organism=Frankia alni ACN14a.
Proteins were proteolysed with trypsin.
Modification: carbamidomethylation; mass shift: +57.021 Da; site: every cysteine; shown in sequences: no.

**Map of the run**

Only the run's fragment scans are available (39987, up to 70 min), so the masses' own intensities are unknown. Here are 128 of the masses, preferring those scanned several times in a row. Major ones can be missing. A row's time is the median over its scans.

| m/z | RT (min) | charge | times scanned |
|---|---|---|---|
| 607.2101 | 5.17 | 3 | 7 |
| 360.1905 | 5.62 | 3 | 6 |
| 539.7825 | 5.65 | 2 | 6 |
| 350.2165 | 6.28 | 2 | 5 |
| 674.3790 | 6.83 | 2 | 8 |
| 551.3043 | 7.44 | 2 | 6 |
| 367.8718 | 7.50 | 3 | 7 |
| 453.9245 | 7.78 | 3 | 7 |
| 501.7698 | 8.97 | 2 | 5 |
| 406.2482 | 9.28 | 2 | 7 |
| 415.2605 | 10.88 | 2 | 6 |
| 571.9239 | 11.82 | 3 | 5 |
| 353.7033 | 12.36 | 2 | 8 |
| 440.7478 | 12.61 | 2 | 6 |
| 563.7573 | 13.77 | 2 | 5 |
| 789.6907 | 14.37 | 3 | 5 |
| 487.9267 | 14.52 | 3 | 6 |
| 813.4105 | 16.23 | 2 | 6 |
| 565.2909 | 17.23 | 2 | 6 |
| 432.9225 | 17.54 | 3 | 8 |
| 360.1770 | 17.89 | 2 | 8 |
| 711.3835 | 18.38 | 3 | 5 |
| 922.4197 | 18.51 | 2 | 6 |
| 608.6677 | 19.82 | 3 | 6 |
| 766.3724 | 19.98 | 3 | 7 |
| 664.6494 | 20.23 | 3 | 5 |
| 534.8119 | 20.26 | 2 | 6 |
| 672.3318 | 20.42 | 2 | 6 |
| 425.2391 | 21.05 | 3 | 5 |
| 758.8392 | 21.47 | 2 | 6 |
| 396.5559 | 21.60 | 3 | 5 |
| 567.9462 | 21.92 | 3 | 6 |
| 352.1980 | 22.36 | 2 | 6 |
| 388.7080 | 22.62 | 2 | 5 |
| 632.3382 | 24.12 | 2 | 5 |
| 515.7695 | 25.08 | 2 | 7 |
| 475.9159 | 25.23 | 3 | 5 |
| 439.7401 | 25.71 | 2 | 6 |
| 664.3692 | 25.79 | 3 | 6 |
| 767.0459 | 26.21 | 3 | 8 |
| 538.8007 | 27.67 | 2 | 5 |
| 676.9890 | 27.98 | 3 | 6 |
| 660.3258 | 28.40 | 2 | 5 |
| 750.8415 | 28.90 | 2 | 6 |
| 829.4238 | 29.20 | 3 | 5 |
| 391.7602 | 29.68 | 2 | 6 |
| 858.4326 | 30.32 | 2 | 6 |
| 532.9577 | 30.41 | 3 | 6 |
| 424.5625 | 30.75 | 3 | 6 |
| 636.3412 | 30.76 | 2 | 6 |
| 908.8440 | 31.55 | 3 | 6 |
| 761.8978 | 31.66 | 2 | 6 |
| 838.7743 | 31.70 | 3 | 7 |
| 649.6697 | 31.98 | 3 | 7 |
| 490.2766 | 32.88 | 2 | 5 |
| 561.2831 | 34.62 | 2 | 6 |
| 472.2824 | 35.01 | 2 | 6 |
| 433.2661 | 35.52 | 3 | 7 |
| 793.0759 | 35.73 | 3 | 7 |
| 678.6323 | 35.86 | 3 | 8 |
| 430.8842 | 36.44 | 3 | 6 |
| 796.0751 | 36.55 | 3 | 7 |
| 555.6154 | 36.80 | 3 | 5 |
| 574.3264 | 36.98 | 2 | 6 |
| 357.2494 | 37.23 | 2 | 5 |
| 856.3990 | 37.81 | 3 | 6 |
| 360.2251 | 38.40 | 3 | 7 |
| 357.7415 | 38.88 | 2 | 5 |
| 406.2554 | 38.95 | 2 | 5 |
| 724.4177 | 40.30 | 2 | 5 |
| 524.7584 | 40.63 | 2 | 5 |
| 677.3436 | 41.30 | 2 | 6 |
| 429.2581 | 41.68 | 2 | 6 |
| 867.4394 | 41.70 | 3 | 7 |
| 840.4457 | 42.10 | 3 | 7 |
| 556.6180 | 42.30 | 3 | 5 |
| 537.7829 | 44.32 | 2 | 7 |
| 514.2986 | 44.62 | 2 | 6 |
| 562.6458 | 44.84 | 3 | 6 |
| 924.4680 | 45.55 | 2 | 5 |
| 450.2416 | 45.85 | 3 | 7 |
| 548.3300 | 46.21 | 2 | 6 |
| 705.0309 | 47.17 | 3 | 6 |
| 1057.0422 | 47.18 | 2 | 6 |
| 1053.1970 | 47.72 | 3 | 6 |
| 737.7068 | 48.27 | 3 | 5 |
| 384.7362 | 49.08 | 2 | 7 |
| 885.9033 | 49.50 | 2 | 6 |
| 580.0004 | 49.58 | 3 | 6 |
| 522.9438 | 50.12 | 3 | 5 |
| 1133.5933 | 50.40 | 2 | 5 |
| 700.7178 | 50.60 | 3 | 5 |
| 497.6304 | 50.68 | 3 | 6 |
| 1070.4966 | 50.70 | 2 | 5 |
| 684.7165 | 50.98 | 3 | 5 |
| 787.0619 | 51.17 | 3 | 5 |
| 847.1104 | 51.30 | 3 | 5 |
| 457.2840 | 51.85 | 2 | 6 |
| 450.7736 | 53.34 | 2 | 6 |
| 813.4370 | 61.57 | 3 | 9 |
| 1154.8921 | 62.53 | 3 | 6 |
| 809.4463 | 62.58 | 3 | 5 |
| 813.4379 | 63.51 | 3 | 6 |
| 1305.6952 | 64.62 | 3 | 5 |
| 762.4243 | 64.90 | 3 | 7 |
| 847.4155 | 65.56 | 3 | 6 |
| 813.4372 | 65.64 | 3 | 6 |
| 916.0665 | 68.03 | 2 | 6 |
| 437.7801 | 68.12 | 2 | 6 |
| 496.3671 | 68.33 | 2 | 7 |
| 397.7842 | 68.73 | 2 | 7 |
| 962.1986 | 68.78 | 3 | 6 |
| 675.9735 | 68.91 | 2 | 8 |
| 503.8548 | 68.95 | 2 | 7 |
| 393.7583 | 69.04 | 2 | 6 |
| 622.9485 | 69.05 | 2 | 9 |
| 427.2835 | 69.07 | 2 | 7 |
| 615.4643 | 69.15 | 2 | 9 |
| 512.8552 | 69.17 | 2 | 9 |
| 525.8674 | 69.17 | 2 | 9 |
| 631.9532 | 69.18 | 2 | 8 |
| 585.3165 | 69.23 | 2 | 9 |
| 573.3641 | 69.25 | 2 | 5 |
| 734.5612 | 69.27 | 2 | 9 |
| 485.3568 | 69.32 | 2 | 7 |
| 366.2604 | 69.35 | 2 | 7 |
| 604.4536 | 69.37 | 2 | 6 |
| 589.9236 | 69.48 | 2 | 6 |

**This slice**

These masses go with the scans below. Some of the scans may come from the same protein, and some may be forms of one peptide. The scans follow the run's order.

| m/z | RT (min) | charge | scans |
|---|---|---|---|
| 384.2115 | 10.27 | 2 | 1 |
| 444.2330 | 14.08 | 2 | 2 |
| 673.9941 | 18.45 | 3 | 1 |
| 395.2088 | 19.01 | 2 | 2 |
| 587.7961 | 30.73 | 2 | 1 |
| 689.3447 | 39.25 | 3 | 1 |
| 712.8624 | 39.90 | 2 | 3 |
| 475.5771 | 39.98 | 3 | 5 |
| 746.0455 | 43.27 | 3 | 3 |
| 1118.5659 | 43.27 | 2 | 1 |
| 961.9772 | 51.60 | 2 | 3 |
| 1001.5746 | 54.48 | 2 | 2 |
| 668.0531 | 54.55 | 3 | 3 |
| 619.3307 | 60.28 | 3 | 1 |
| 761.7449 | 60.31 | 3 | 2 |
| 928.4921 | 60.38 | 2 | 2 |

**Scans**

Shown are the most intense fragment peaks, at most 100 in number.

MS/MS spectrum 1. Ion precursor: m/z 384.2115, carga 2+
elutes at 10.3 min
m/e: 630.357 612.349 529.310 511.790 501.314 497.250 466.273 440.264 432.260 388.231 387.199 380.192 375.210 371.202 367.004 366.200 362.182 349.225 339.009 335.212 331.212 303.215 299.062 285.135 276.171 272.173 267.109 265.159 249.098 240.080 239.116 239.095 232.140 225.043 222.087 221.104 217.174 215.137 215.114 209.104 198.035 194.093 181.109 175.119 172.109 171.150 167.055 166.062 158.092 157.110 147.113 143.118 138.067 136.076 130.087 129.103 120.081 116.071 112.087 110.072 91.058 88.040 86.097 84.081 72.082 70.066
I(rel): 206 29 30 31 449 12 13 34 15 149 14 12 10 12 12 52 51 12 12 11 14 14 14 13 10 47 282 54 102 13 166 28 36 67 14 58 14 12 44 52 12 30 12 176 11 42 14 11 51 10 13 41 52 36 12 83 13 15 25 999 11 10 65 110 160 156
First choice: HEIGVGR 99%
From: Amidohydrolase (FRAAL0327, Q0RTU5)
Peaks accounted for:
* 175.12 = y1 +R
* 232.14 = y2 +G
* 331.21 = y3 +V
* 388.23 = y4 +G
* 501.31 = y5 +I
* 630.36 = y6 +E
* 267.11 = b2 +HE
* 380.19 = b3 +I
* 157.11 = y1-H2O
* 158.09 = y1-NH3
* 215.11 = y2-NH3
* 371.20 = y4-NH3
* 612.35 = y6-H2O
* 249.10 = b2-H2O
* 362.18 = b3-H2O
* 239.12 = a2
* 375.21 = prec-H2O²⁺
* 72.08 = V immonium
* 86.10 = L/I immonium
* 110.07 = H immonium
* 112.09 = R-NH3 immonium

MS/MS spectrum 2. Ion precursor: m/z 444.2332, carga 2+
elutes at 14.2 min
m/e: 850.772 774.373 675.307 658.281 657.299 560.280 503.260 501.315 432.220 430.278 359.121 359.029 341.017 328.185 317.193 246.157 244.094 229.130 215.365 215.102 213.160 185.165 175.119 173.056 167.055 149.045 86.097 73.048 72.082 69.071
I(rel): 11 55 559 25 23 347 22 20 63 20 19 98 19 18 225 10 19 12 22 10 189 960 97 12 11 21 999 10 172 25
First choice: IVDGADAAR 99%
From: Dihydrolipoamide acetyltransferase component of pyruvate dehydrogenase complex (sucB, Q0RFF3)
Peaks accounted for:
* 175.12 = y1 +R
* 246.16 = y2 +A
* 317.19 = y3 +A
* 432.22 = y4 +D
* 503.26 = y5 +A
* 560.28 = y6 +G
* 675.31 = y7 +D
* 774.37 = y8 +V
* 213.16 = b2 +IV
* 328.19 = b3 +D
* 229.13 = y2-NH3
* 657.30 = y7-H2O
* 658.28 = y7-NH3
* 185.17 = a2
* 173.06 = DG internal
* 215.10 = VD internal
* 244.09 = DGA internal
* 359.12 = DGAD internal
* 72.08 = V immonium
* 86.10 = L/I immonium

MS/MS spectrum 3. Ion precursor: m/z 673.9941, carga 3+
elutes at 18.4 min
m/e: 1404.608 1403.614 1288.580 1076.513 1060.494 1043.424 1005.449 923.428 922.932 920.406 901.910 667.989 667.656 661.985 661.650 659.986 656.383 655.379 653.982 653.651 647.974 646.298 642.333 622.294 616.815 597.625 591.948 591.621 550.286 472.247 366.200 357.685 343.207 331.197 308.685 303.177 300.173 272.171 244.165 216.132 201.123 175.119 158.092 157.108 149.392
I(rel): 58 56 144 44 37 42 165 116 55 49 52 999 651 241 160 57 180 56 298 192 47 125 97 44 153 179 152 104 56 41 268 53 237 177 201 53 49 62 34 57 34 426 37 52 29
First choice: not identified

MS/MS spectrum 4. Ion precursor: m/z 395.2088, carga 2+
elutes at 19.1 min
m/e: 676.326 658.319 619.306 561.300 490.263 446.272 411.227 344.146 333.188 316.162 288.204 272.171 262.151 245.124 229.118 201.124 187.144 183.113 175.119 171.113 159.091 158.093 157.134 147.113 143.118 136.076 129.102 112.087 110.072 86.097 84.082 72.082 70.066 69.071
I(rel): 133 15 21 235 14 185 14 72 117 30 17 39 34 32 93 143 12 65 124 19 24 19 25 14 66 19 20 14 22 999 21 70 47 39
First choice: IDDLASR 75% or LDDLASR 15% or LDDIASR 5%
From: Dihydrolipoamide acetyltransferase component of pyruvate dehydrogenase complex (sucB, Q0RFF3)
Peaks accounted for (best match):
* 175.12 = y1 +R
* 262.15 = y2 +S
* 333.19 = y3 +A
* 446.27 = y4 +L
* 561.30 = y5 +D
* 676.33 = y6 +D
* 229.12 = b2 +ID
* 344.15 = b3 +D
* 158.09 = y1-NH3
* 245.12 = y2-NH3
* 316.16 = y3-NH3
* 658.32 = y6-H2O
* 201.12 = a2
* 86.10 = L/I immonium
* 112.09 = R-NH3 immonium

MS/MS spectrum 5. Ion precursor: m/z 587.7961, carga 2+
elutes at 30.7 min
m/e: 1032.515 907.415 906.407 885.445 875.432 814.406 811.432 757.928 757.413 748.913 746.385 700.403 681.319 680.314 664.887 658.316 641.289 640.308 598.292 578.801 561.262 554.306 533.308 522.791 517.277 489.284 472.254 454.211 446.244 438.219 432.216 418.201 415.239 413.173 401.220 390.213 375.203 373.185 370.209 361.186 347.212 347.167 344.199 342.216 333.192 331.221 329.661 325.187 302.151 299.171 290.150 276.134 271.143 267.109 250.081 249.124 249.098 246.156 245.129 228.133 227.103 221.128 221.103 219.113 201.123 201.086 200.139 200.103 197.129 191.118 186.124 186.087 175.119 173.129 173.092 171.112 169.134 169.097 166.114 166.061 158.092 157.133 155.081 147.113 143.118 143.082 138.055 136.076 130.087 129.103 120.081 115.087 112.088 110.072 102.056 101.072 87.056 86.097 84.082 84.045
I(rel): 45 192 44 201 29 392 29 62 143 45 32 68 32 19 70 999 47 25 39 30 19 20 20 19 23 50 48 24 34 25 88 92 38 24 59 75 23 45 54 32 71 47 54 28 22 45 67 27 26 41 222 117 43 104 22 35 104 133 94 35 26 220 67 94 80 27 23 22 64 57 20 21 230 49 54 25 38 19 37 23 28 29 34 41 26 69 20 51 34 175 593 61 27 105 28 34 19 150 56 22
First choice: AAFAGVPEGEAR 99%
From: Amidohydrolase (FRAAL0327, Q0RTU5)
Peaks accounted for:
* 175.12 = y1 +R
* 246.16 = y2 +A
* 375.20 = y3 +E
* 432.22 = y4 +G
* 561.26 = y5 +E
* 658.32 = y6 +P
* 329.66 = y6²⁺
* 814.41 = y8 +GV
* 885.45 = y9 +A
* 1032.52 = y10 +F
* 143.08 = b2 +AA
* 290.15 = b3 +F
* 361.19 = b4 +A
* 517.28 = b6 +GV
* 158.09 = y1-NH3
* 640.31 = y6-H2O
* 641.29 = y6-NH3
* 115.09 = a2
* 333.19 = a4
* 489.28 = a6
* 169.13 = VP-CO internal
* 173.09 = EA-CO internal
* 191.12 = AF-CO internal
* 197.13 = VP internal
* 201.09 = EA internal
* 219.11 = AF internal
* 227.10 = PE internal
* 228.13 = AGV internal
* 276.13 = FAG internal
* 325.19 = AGVP internal
* 84.05 = E-H2O immonium
* 102.06 = E immonium
* 112.09 = R-NH3 immonium
* 120.08 = F immonium

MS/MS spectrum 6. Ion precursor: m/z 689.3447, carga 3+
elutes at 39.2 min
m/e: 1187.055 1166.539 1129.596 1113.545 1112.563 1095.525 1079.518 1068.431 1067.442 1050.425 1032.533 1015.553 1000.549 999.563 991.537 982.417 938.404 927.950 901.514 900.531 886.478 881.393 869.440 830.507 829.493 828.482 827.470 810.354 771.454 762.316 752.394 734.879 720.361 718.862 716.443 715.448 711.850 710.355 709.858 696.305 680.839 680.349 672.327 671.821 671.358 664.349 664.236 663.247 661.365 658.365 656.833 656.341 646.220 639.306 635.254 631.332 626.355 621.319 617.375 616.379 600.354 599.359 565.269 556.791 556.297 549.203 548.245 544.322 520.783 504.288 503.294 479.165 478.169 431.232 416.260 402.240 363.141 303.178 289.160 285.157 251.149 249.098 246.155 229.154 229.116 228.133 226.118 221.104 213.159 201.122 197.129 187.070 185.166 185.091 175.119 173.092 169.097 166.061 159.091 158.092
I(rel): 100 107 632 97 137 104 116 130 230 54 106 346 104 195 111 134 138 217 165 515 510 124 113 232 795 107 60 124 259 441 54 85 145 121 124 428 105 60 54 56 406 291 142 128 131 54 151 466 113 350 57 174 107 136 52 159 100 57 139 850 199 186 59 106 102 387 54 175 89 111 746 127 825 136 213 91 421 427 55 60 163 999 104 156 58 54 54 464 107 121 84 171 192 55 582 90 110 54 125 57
First choice: QVHEAMGGAGEIDLNLQQR 90%
From: Amidohydrolase (FRAAL0327, Q0RTU5)
Peaks accounted for:
* 175.12 = y1 +R
* 303.18 = y2 +Q
* 431.23 = y3 +Q
* 544.32 = y4 +L
* 658.37 = y5 +N
* 771.45 = y6 +L
* 886.48 = y7 +D
* 999.56 = y8 +I
* 228.13 = b2 +QV
* 565.27 = b5 +HEA
* 696.31 = b6 +M
* 810.35 = b8 +GG
* 881.39 = b9 +A
* 938.40 = b10 +G
* 1067.44 = b11 +E
* 158.09 = y1-NH3
* 869.44 = y7-NH3
* 556.30 = y9-NH3²⁺
* 548.25 = b5-NH3
* 1050.43 = b11-NH3

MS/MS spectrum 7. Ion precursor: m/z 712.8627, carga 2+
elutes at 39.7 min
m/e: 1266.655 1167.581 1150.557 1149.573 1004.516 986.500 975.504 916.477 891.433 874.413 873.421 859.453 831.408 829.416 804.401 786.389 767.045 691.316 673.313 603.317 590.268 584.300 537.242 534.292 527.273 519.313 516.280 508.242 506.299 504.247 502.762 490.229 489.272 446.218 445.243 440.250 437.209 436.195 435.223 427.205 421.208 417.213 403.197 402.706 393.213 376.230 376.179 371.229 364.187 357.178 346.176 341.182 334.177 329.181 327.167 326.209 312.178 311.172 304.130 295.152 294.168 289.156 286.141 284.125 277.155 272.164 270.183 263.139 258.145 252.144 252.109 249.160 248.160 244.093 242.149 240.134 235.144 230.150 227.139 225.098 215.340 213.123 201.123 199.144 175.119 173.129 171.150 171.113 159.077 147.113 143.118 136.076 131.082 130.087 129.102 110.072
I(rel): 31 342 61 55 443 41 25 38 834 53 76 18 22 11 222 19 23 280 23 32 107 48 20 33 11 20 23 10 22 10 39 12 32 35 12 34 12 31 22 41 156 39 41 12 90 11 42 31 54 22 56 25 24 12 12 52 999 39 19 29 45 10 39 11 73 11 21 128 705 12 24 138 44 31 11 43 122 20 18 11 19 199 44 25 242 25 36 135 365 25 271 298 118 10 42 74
First choice: SAVYLSLTYDHR 99%
From: Dihydrolipoamide acetyltransferase component of pyruvate dehydrogenase complex (sucB, Q0RFF3)
Peaks accounted for:
* 175.12 = y1 +R
* 312.18 = y2 +H
* 427.21 = y3 +D
* 590.27 = y4 +Y
* 691.32 = y5 +T
* 804.40 = y6 +L
* 402.71 = y6²⁺
* 891.43 = y7 +S
* 446.22 = y7²⁺
* 1004.52 = y8 +L
* 502.76 = y8²⁺
* 1167.58 = y9 +Y
* 1266.66 = y10 +V
* 159.08 = b2 +SA
* 258.15 = b3 +V
* 421.21 = b4 +Y
* 534.29 = b5 +L
* 294.17 = y2-H2O
* 295.15 = y2-NH3
* 786.39 = y6-H2O
* 873.42 = y7-H2O
* 874.41 = y7-NH3
* 986.50 = y8-H2O
* 1149.57 = y9-H2O
* 1150.56 = y9-NH3
* 240.13 = b3-H2O
* 403.20 = b4-H2O
* 516.28 = b5-H2O
* 603.32 = b6-H2O
* 131.08 = a2
* 230.15 = a3
* 393.21 = a4
* 506.30 = a5
* 143.12 = AV-CO internal
* 171.11 = AV internal
* 173.13 = LS-CO internal
* 201.12 = LS internal
* 235.14 = VY-CO internal
* 249.16 = YL-CO internal
* 263.14 = VY internal
* 277.16 = YL internal
* 334.18 = AVY internal
* 346.18 = YLS-H2O internal
* 364.19 = YLS internal
* 110.07 = H immonium
* 136.08 = Y immonium

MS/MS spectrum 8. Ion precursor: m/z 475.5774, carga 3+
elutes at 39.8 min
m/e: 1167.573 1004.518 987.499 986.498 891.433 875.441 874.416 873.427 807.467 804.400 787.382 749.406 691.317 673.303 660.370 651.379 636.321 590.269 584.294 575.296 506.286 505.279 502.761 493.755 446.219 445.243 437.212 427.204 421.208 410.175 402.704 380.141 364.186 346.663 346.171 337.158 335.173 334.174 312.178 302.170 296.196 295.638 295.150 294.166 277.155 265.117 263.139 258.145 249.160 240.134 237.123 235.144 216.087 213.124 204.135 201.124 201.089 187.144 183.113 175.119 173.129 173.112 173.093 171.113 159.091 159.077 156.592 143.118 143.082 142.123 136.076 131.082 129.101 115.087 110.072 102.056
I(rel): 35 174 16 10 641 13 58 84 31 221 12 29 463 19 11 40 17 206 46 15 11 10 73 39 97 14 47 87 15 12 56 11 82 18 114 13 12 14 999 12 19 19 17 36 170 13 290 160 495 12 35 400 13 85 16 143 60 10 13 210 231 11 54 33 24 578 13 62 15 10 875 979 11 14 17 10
Same neutral mass as scan 7, in a different charge state and at about the same time. Shared peaks include that scan's y5, y6, y6²⁺, y7, y7²⁺, y8, y8²⁺ and y9.
First choice: SAVYLSLTYDHR 99%
From: Dihydrolipoamide acetyltransferase component of pyruvate dehydrogenase complex (sucB, Q0RFF3)
Peaks accounted for:
* 175.12 = y1 +R
* 312.18 = y2 +H
* 156.59 = y2²⁺
* 427.20 = y3 +D
* 590.27 = y4 +Y
* 295.64 = y4²⁺
* 691.32 = y5 +T
* 804.40 = y6 +L
* 402.70 = y6²⁺
* 891.43 = y7 +S
* 446.22 = y7²⁺
* 1004.52 = y8 +L
* 502.76 = y8²⁺
* 1167.57 = y9 +Y
* 584.29 = y9²⁺
* 159.08 = b2 +SA
* 258.15 = b3 +V
* 421.21 = b4 +Y
* 294.17 = y2-H2O
* 295.15 = y2-NH3
* 410.18 = y3-NH3
* 673.30 = y5-H2O
* 337.16 = y5-H2O²⁺
* 873.43 = y7-H2O
* 437.21 = y7-H2O²⁺
* 986.50 = y8-H2O
* 987.50 = y8-NH3
* 493.76 = y8-H2O²⁺
* 240.13 = b3-H2O
* 131.08 = a2
* 143.12 = AV-CO internal
* 171.11 = AV internal
* 173.13 = LS-CO internal
* 183.11 = LS-H2O internal
* 201.12 = LS internal
* 235.14 = VY-CO internal
* 237.12 = TY-CO internal
* 249.16 = YL-CO internal
* 263.14 = VY internal
* 265.12 = TY internal
* 277.16 = YL internal
* 302.17 = SLT internal
* 334.17 = AVY internal
* 364.19 = YLS internal
* 110.07 = H immonium
* 136.08 = Y immonium

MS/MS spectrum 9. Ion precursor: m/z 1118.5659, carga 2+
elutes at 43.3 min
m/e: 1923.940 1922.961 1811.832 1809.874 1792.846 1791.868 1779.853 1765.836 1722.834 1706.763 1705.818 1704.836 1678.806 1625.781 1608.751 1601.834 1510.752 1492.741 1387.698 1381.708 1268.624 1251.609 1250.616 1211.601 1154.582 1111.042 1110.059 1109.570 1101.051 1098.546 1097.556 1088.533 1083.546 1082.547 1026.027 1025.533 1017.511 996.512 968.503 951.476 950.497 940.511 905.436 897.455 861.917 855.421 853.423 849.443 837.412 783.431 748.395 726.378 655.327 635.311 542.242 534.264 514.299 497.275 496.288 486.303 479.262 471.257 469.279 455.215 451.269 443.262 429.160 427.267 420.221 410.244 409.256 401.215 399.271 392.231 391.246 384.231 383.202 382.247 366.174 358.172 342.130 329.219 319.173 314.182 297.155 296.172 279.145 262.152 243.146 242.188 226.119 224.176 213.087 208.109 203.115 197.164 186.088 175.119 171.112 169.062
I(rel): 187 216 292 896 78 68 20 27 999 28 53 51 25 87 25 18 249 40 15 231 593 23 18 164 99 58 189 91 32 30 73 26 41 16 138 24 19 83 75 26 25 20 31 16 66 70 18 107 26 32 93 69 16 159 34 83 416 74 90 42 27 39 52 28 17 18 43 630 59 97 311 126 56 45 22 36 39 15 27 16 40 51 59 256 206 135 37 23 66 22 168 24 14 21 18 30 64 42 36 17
First choice: ANKISPDELGGGTFTLTNTGSR 98%
From: Dihydrolipoamide acetyltransferase component of pyruvate dehydrogenase complex (sucB, Q0RFF3)
Peaks accounted for:
* 175.12 = y1 +R
* 262.15 = y2 +S
* 319.17 = y3 +G
* 420.22 = y4 +T
* 534.26 = y5 +N
* 635.31 = y6 +T
* 748.40 = y7 +L
* 849.44 = y8 +T
* 996.51 = y9 +F
* 1097.56 = y10 +T
* 1154.58 = y11 +G
* 1211.60 = y12 +G
* 1268.62 = y13 +G
* 1381.71 = y14 +L
* 1510.75 = y15 +E
* 1625.78 = y16 +D
* 1722.83 = y17 +P
* 861.92 = y17²⁺
* 1809.87 = y18 +S
* 905.44 = y18²⁺
* 1922.96 = y19 +I
* 1026.03 = y20²⁺ +K
* 186.09 = b2 +AN
* 314.18 = b3 +K
* 427.27 = b4 +I
* 514.30 = b5 +S
* 726.38 = b7 +PD
* 855.42 = b8 +E
* 968.50 = b9 +L
* 1025.53 = b10 +G
* 1082.55 = b11 +G
* 1387.70 = b14 +GTF
* 1250.62 = y13-H2O
* 1251.61 = y13-NH3
* 1492.74 = y15-H2O
* 1608.75 = y16-NH3
* 1704.84 = y17-H2O
* 1705.82 = y17-NH3
* 1791.87 = y18-H2O
* 1792.85 = y18-NH3
* 1017.51 = y20-NH3²⁺
* 169.06 = b2-NH3
* 296.17 = b3-H2O
* 297.16 = b3-NH3
* 409.26 = b4-H2O
* 410.24 = b4-NH3
* 496.29 = b5-H2O
* 497.28 = b5-NH3
* 837.41 = b8-H2O
* 950.50 = b9-H2O
* 951.48 = b9-NH3
* 399.27 = a4
* 486.30 = a5
* 940.51 = a9
* 1109.57 = prec-H2O²⁺
* 1110.06 = prec-NH3²⁺
* 171.11 = LG internal
* 213.09 = PD internal
* 242.19 = KI internal
* 243.15 = NK internal
* 329.22 = KIS internal
* 342.13 = PDE internal
* 429.16 = SPDE internal
* 443.26 = NKIS internal
* 455.22 = PDEL internal

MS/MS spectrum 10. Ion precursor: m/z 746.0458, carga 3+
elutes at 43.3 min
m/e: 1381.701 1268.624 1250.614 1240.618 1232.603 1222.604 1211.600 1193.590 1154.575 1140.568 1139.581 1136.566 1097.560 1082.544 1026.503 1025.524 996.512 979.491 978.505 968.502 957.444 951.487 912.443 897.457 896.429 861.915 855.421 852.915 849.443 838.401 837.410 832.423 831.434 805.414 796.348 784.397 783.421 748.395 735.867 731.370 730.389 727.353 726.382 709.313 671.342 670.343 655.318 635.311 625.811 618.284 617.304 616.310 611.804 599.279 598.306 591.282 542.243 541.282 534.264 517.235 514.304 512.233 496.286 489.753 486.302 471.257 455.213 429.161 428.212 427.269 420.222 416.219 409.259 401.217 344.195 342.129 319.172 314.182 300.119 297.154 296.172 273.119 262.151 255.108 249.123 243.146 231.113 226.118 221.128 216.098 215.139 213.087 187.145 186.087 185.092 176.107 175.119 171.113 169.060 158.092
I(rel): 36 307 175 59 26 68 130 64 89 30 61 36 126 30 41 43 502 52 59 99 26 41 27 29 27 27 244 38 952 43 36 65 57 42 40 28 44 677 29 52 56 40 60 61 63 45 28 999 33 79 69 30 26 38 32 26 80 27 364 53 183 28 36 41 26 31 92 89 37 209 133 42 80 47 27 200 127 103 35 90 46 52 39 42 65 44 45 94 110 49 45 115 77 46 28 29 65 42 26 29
Same neutral mass as scan 9, at another charge and at about the same time. Shared peaks include that scan's y8, y9, y10, y11, y12, y13, y14 and y17²⁺.
First choice: ANKISPDELGGGTFTLTNTGSR 99%
From: Dihydrolipoamide acetyltransferase component of pyruvate dehydrogenase complex (sucB, Q0RFF3)
Peaks accounted for:
* 175.12 = y1 +R
* 262.15 = y2 +S
* 319.17 = y3 +G
* 420.22 = y4 +T
* 534.26 = y5 +N
* 635.31 = y6 +T
* 748.40 = y7 +L
* 849.44 = y8 +T
* 996.51 = y9 +F
* 1097.56 = y10 +T
* 1154.58 = y11 +G
* 1211.60 = y12 +G
* 1268.62 = y13 +G
* 1381.70 = y14 +L
* 861.92 = y17²⁺ +PDE
* 186.09 = b2 +AN
* 314.18 = b3 +K
* 427.27 = b4 +I
* 514.30 = b5 +S
* 726.38 = b7 +PD
* 855.42 = b8 +E
* 428.21 = b8²⁺
* 968.50 = b9 +L
* 1025.52 = b10 +G
* 1082.54 = b11 +G
* 1139.58 = b12 +G
* 1240.62 = b13 +T
* 517.24 = y5-NH3
* 617.30 = y6-H2O
* 618.28 = y6-NH3
* 730.39 = y7-H2O
* 731.37 = y7-NH3
* 831.43 = y8-H2O
* 832.42 = y8-NH3
* 416.22 = y8-H2O²⁺
* 978.51 = y9-H2O
* 979.49 = y9-NH3
* 489.75 = y9-H2O²⁺
* 1136.57 = y11-H2O
* 1193.59 = y12-H2O
* 1250.61 = y13-H2O
* 625.81 = y13-H2O²⁺
* 852.92 = y17-H2O²⁺
* 896.43 = y18-H2O²⁺
* 169.06 = b2-NH3
* 296.17 = b3-H2O
* 297.15 = b3-NH3
* 409.26 = b4-H2O
* 496.29 = b5-H2O
* 837.41 = b8-H2O
* 838.40 = b8-NH3
* 951.49 = b9-NH3
* 1222.60 = b13-H2O
* 611.80 = b13-H2O²⁺
* 735.87 = b15-H2O²⁺
* 158.09 = a2
* 486.30 = a5
* 171.11 = LG internal
* 185.09 = SP internal
* 187.15 = TL-CO internal
* 213.09 = PD internal
* 215.14 = TL internal
* 216.10 = TN internal
* 221.13 = TF-CO internal
* 231.11 = TF-H2O internal
* 243.15 = NK internal
* 249.12 = TF internal
* 255.11 = NTG-H2O internal
* 273.12 = NTG internal
* 300.12 = SPD internal
* 342.13 = PDE internal
* 429.16 = SPDE internal
* 455.21 = PDEL internal
* 512.23 = PDELG internal

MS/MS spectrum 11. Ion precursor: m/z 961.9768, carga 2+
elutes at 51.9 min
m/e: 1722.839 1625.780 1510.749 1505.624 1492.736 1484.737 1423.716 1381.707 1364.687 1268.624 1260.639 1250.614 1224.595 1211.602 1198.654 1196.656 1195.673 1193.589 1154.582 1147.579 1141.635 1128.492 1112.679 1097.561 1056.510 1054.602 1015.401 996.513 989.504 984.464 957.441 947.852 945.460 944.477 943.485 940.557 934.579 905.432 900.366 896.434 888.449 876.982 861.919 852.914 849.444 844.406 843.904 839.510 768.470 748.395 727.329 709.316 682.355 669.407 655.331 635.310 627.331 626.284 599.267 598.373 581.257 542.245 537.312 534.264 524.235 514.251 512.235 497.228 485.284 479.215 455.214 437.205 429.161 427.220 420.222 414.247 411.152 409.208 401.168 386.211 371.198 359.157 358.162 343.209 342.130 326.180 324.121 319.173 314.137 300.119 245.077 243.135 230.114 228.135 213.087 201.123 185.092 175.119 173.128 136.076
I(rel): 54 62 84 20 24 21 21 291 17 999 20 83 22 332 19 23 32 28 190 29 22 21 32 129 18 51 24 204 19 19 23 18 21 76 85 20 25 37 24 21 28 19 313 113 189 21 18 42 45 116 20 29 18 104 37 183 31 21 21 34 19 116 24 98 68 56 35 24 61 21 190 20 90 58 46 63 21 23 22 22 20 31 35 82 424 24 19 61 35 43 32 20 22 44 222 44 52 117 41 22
Against scan 10, the neutral mass is about 313.18 Da lighter. Shared peaks include that scan's y8, y9, y10, y11, y12, y13, y14 and y17²⁺. Moved by the same mass: scan 10's b5 to 201.12 (b2 here), b8 to 542.25 (b5 here), b9 to 655.33 (b6 here).
First choice: ISPDELGGGTFTLTNTGSR 99%
From: Dihydrolipoamide acetyltransferase component of pyruvate dehydrogenase complex (sucB, Q0RFF3)
Peaks accounted for:
* 175.12 = y1 +R
* 319.17 = y3 +GS
* 420.22 = y4 +T
* 534.26 = y5 +N
* 635.31 = y6 +T
* 748.40 = y7 +L
* 849.44 = y8 +T
* 996.51 = y9 +F
* 1097.56 = y10 +T
* 1154.58 = y11 +G
* 1211.60 = y12 +G
* 1268.62 = y13 +G
* 1381.71 = y14 +L
* 1510.75 = y15 +E
* 1625.78 = y16 +D
* 1722.84 = y17 +P
* 861.92 = y17²⁺
* 905.43 = y18²⁺ +S
* 201.12 = b2 +IS
* 542.25 = b5 +PDE
* 655.33 = b6 +L
* 1193.59 = y12-H2O
* 1250.61 = y13-H2O
* 1364.69 = y14-NH3
* 682.36 = y14-H2O²⁺
* 1492.74 = y15-H2O
* 852.91 = y17-H2O²⁺
* 896.43 = y18-H2O²⁺
* 524.24 = b5-H2O
* 1056.51 = b11-H2O
* 173.13 = a2
* 514.25 = a5
* 627.33 = a6
* 185.09 = SP internal
* 213.09 = PD internal
* 228.14 = LGG internal
* 243.14 = EL internal
* 245.08 = DE internal
* 300.12 = SPD internal
* 324.12 = PDE-H2O internal
* 342.13 = PDE internal
* 358.16 = DEL internal
* 429.16 = SPDE internal
* 455.21 = PDEL internal
* 512.24 = PDELG internal

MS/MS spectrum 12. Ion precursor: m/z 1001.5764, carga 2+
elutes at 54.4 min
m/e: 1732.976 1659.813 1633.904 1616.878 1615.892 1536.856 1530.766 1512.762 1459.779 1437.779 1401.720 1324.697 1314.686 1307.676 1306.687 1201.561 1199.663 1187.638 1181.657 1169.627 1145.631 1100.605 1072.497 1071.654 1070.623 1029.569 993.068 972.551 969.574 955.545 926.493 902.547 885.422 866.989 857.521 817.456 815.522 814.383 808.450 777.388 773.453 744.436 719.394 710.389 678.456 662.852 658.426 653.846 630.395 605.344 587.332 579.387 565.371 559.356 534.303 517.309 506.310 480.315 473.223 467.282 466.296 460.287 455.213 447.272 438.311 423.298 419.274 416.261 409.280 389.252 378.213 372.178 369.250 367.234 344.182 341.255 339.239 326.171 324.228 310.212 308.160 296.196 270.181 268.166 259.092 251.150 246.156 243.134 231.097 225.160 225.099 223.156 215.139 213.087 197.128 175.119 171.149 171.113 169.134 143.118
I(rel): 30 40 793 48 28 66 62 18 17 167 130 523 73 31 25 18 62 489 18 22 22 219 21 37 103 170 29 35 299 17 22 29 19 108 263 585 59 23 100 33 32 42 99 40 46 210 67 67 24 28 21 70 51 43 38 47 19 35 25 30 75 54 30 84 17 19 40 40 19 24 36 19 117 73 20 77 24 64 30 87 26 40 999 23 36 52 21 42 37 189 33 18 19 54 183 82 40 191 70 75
First choice: GLVVPVIHSAGDLNLTGLAR 99%
From: Dihydrolipoamide acetyltransferase component of pyruvate dehydrogenase complex (sucB, Q0RFF3)
Peaks accounted for:
* 175.12 = y1 +R
* 246.16 = y2 +A
* 416.26 = y4 +GL
* 517.31 = y5 +T
* 630.40 = y6 +L
* 744.44 = y7 +N
* 857.52 = y8 +L
* 972.55 = y9 +D
* 1029.57 = y10 +G
* 1100.61 = y11 +A
* 1187.64 = y12 +S
* 1324.70 = y13 +H
* 662.85 = y13²⁺
* 1437.78 = y14 +I
* 719.39 = y14²⁺
* 1536.86 = y15 +V
* 1633.90 = y16 +P
* 817.46 = y16²⁺
* 1732.98 = y17 +V
* 866.99 = y17²⁺
* 171.11 = b2 +GL
* 270.18 = b3 +V
* 369.25 = b4 +V
* 565.37 = b6 +PV
* 678.46 = b7 +I
* 902.55 = b9 +HS
* 1145.63 = b12 +AGD
* 1169.63 = y12-H2O
* 1306.69 = y13-H2O
* 1307.68 = y13-NH3
* 653.85 = y13-H2O²⁺
* 710.39 = y14-H2O²⁺
* 1615.89 = y16-H2O
* 1616.88 = y16-NH3
* 808.45 = y16-H2O²⁺
* 143.12 = a2
* 341.26 = a4
* 993.07 = prec-NH3²⁺
* 169.13 = VP-CO internal
* 197.13 = VP internal
* 215.14 = LT internal
* 223.16 = IH-CO internal
* 225.10 = HS internal
* 251.15 = IH internal
* 296.20 = VVP internal
* 310.21 = PVI internal
* 409.28 = LVVP internal
* 447.27 = PVIH internal
* 534.30 = PVIHS internal
* 605.34 = PVIHSA internal

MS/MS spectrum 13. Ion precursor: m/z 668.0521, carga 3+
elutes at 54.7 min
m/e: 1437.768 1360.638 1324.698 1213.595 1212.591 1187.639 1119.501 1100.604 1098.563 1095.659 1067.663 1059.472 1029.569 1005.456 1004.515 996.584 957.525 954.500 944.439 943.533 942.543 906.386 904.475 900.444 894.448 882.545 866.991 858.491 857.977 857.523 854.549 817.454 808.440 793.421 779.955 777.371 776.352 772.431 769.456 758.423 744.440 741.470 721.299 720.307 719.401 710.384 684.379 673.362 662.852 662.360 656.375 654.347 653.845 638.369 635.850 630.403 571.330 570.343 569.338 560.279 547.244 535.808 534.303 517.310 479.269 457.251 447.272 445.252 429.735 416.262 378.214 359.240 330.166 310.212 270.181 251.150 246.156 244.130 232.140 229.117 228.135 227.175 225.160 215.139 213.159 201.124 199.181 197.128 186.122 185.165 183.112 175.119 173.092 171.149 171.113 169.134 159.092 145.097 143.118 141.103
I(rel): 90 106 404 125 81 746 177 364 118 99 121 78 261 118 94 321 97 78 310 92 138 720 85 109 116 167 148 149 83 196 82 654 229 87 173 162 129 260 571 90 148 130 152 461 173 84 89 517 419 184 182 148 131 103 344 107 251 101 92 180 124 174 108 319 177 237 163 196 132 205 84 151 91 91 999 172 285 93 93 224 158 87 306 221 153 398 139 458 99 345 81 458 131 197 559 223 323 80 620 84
Same neutral mass as scan 12, at another charge and at about the same time. Shared peaks include that scan's y10, y11, y12, y13, y13²⁺, y14²⁺, y16²⁺ and y17²⁺.
First choice: GLVVPVIHSAGDLNLTGLAR 99%
From: Dihydrolipoamide acetyltransferase component of pyruvate dehydrogenase complex (sucB, Q0RFF3)
Peaks accounted for:
* 175.12 = y1 +R
* 246.16 = y2 +A
* 359.24 = y3 +L
* 416.26 = y4 +G
* 517.31 = y5 +T
* 744.44 = y7 +NL
* 857.52 = y8 +L
* 1029.57 = y10 +GD
* 1100.60 = y11 +A
* 1187.64 = y12 +S
* 1324.70 = y13 +H
* 662.85 = y13²⁺
* 719.40 = y14²⁺ +I
* 817.45 = y16²⁺ +PV
* 866.99 = y17²⁺ +V
* 171.11 = b2 +GL
* 270.18 = b3 +V
* 653.85 = y13-H2O²⁺
* 710.38 = y14-H2O²⁺
* 857.98 = y17-H2O²⁺
* 143.12 = a2
* 310.21 = PVI internal
* 447.27 = PVIH internal
* 534.30 = PVIHS internal
* 654.35 = y13-H2O²⁺ isotope
Another precursor seems to contribute: DIITDLAAQDPATQGEDAR/3 at m/z 667.32, with b2 229.12, y5 547.24, y7 776.35, y9 944.44, y10 1059.47

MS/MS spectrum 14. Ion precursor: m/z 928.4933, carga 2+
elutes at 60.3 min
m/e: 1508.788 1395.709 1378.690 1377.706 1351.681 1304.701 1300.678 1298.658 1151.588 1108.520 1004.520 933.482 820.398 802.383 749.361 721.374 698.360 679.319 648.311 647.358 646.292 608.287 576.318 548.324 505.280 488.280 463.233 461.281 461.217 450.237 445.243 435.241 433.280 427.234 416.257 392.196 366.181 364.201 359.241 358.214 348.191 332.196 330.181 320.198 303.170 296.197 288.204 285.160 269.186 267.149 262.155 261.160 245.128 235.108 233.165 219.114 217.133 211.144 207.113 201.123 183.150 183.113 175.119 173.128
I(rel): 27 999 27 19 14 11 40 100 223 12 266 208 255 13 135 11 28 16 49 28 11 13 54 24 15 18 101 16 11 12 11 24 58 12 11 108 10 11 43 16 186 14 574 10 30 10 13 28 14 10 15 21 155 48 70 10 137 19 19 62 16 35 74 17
First choice: LSFLPFFALATCEALR 99%
From: Dihydrolipoamide acetyltransferase component of pyruvate dehydrogenase complex (sucB, Q0RFF3)
Peaks accounted for:
* 175.12 = y1 +R
* 288.20 = y2 +L
* 359.24 = y3 +A
* 488.28 = y4 +E
* 648.31 = y5 +C
* 749.36 = y6 +T
* 820.40 = y7 +A
* 933.48 = y8 +L
* 1004.52 = y9 +A
* 1151.59 = y10 +F
* 1298.66 = y11 +F
* 1395.71 = y12 +P
* 698.36 = y12²⁺
* 1508.79 = y13 +L
* 201.12 = b2 +LS
* 348.19 = b3 +F
* 802.38 = y7-H2O
* 1377.71 = y12-H2O
* 1378.69 = y12-NH3
* 183.11 = b2-H2O
* 330.18 = b3-H2O
* 173.13 = a2
* 320.20 = a3
* 183.15 = LP-CO internal
* 207.11 = SF-CO internal
* 211.14 = LP internal
* 217.13 = PF-CO internal
* 219.11 = FA internal
* 233.17 = FL-CO internal
* 235.11 = SF internal
* 245.13 = PF internal
* 261.16 = FL internal
* 332.20 = FAL internal
* 358.21 = FLP internal
* 366.18 = FFA internal
* 392.20 = PFF internal
* 445.24 = SFLP internal
* 463.23 = PFFA internal
* 505.28 = FLPF internal
* 576.32 = PFFAL internal
* 647.36 = PFFALA internal

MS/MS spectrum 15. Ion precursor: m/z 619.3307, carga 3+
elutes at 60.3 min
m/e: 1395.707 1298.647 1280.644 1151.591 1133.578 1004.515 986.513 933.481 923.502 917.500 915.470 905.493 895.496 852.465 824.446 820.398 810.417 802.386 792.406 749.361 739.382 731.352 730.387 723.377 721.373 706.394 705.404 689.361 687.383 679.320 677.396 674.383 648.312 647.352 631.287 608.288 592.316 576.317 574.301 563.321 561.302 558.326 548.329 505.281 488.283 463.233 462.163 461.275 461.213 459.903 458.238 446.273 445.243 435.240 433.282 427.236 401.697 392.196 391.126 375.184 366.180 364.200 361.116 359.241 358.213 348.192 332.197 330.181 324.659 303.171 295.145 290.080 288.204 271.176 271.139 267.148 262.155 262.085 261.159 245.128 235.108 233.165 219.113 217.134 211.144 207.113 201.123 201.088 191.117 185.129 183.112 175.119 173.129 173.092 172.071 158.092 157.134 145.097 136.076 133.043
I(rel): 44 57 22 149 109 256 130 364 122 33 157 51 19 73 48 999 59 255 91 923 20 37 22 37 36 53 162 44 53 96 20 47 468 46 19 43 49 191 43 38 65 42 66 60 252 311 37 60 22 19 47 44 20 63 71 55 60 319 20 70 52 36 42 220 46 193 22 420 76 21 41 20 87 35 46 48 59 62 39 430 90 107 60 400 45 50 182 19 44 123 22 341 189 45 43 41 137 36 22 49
Same neutral mass as scan 14, in a different charge state and at about the same time. The peaks in common include that scan's y5, y6, y7, y8, y9, y10, y11 and y12.
First choice: LSFLPFFALATCEALR 99%
From: Dihydrolipoamide acetyltransferase component of pyruvate dehydrogenase complex (sucB, Q0RFF3)
Peaks accounted for:
* 175.12 = y1 +R
* 288.20 = y2 +L
* 359.24 = y3 +A
* 488.28 = y4 +E
* 648.31 = y5 +C
* 324.66 = y5²⁺
* 749.36 = y6 +T
* 375.18 = y6²⁺
* 820.40 = y7 +A
* 933.48 = y8 +L
* 1004.52 = y9 +A
* 1151.59 = y10 +F
* 1298.65 = y11 +F
* 1395.71 = y12 +P
* 201.12 = b2 +LS
* 348.19 = b3 +F
* 461.28 = b4 +L
* 558.33 = b5 +P
* 852.47 = b7 +FF
* 923.50 = b8 +A
* 158.09 = y1-NH3
* 271.18 = y2-NH3
* 631.29 = y5-NH3
* 731.35 = y6-H2O
* 366.18 = y6-H2O²⁺
* 802.39 = y7-H2O
* 401.70 = y7-H2O²⁺
* 915.47 = y8-H2O
* 458.24 = y8-H2O²⁺
* 986.51 = y9-H2O
* 1133.58 = y10-H2O
* 1280.64 = y11-H2O
* 183.11 = b2-H2O
* 330.18 = b3-H2O
* 687.38 = b6-H2O
* 905.49 = b8-H2O
* 173.13 = a2
* 433.28 = a4
* 145.10 = AT-CO internal
* 157.13 = AL-CO internal
* 173.09 = AT internal
* 185.13 = AL internal
* 191.12 = FA-CO internal
* 201.09 = EA internal
* 207.11 = SF-CO internal
* 211.14 = LP internal
* 217.13 = PF-CO internal
* 219.11 = FA internal
* 233.17 = FL-CO internal
* 235.11 = SF internal
* 245.13 = PF internal
* 261.16 = FL internal
* 262.09 = TC internal
* 267.15 = FF-CO internal
* 290.08 = CE internal
* 295.15 = FF internal
* 332.20 = FAL internal
* 358.21 = FLP internal
* 361.12 = CEA internal
* 391.13 = TCE internal
* 392.20 = PFF internal
* 445.24 = SFLP internal
* 462.16 = ATCE internal
* 463.23 = PFFA internal
* 505.28 = FLPF internal
* 576.32 = PFFAL internal
* 647.35 = PFFALA internal
* 133.04 = C(cam) immonium

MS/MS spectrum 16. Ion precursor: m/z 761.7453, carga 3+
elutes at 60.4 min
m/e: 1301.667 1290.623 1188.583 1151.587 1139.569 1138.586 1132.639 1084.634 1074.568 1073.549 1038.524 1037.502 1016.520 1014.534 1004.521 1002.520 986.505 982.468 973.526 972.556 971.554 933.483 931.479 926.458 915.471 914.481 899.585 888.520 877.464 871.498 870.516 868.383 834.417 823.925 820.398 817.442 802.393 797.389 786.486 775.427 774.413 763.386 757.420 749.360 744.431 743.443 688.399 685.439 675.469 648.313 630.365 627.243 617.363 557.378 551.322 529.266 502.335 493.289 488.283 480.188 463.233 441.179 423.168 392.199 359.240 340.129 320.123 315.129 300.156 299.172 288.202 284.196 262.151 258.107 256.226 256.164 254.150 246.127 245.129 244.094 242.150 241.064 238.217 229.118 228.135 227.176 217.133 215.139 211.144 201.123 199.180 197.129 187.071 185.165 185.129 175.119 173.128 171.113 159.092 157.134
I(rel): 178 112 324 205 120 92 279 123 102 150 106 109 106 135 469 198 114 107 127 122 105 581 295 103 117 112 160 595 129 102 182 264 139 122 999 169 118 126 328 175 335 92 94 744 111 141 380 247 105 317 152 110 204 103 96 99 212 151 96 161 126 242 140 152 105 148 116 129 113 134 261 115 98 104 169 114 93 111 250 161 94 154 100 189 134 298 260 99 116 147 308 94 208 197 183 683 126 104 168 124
Against scan 14, the neutral mass is about 427.24 Da heavier. Recurring here: scan 14's y3, y4, y5, y6, y7, y8, y9 and y10. Shifted by that mass: scan 14's b3 to 775.43 (b7 here).
First choice: EGLKLSFLPFFALATCEALR 99%
From: Dihydrolipoamide acetyltransferase component of pyruvate dehydrogenase complex (sucB, Q0RFF3)
Peaks accounted for:
* 175.12 = y1 +R
* 288.20 = y2 +L
* 359.24 = y3 +A
* 488.28 = y4 +E
* 648.31 = y5 +C
* 749.36 = y6 +T
* 820.40 = y7 +A
* 933.48 = y8 +L
* 1004.52 = y9 +A
* 1151.59 = y10 +F
* 187.07 = b2 +EG
* 300.16 = b3 +L
* 775.43 = b7
* 888.52 = b8 +L
* 493.29 = b9²⁺ +P
* 1132.64 = b10 +F
* 802.39 = y7-H2O
* 915.47 = y8-H2O
* 986.51 = y9-H2O
* 757.42 = b7-H2O
* 870.52 = b8-H2O
* 871.50 = b8-NH3
* 256.16 = ALA internal
* 392.20 = PFF internal
* 463.23 = PFFA internal

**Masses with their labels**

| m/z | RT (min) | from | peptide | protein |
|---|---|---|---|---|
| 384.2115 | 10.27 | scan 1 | HEIGVGR | Amidohydrolase (Q0RTU5) |
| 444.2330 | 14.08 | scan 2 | IVDGADAAR | sucB |
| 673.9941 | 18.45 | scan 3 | unknown | - |
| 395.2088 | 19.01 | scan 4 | IDDLASR (I or L uncertain) | sucB |
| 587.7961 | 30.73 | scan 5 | AAFAGVPEGEAR | Amidohydrolase (Q0RTU5) |
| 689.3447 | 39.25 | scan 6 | QVHEAMGGAGEIDLNLQQR | Amidohydrolase (Q0RTU5) |
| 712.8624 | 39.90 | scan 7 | SAVYLSLTYDHR | sucB |
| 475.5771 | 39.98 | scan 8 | SAVYLSLTYDHR | sucB |
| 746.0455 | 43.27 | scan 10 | ANKISPDELGGGTFTLTNTGSR | sucB |
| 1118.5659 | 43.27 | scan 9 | ANKISPDELGGGTFTLTNTGSR | sucB |
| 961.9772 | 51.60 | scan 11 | ISPDELGGGTFTLTNTGSR | sucB |
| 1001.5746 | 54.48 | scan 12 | GLVVPVIHSAGDLNLTGLAR | sucB |
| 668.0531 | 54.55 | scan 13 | GLVVPVIHSAGDLNLTGLAR | sucB |
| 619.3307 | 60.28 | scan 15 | LSFLPFFALATCEALR | sucB |
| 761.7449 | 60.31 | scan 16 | EGLKLSFLPFFALATCEALR | sucB |
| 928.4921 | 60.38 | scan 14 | LSFLPFFALATCEALR | sucB |

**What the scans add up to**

- Scans 1, 5 and 6: 3 peptides of Amidohydrolase (FRAAL0327, Q0RTU5). These scans cover residues 226-244, 340-346 and 369-380 of its 459 residues.
- Scans 2, 4, 7, 8, 9, 10, 11, 12, 13, 14, 15 and 16: 8 peptides of Dihydrolipoamide acetyltransferase component of pyruvate dehydrogenase complex (sucB, Q0RFF3). These scans cover residues 316-335, 368-387, 389-395, 398-419 and 461-481 of its 501 residues.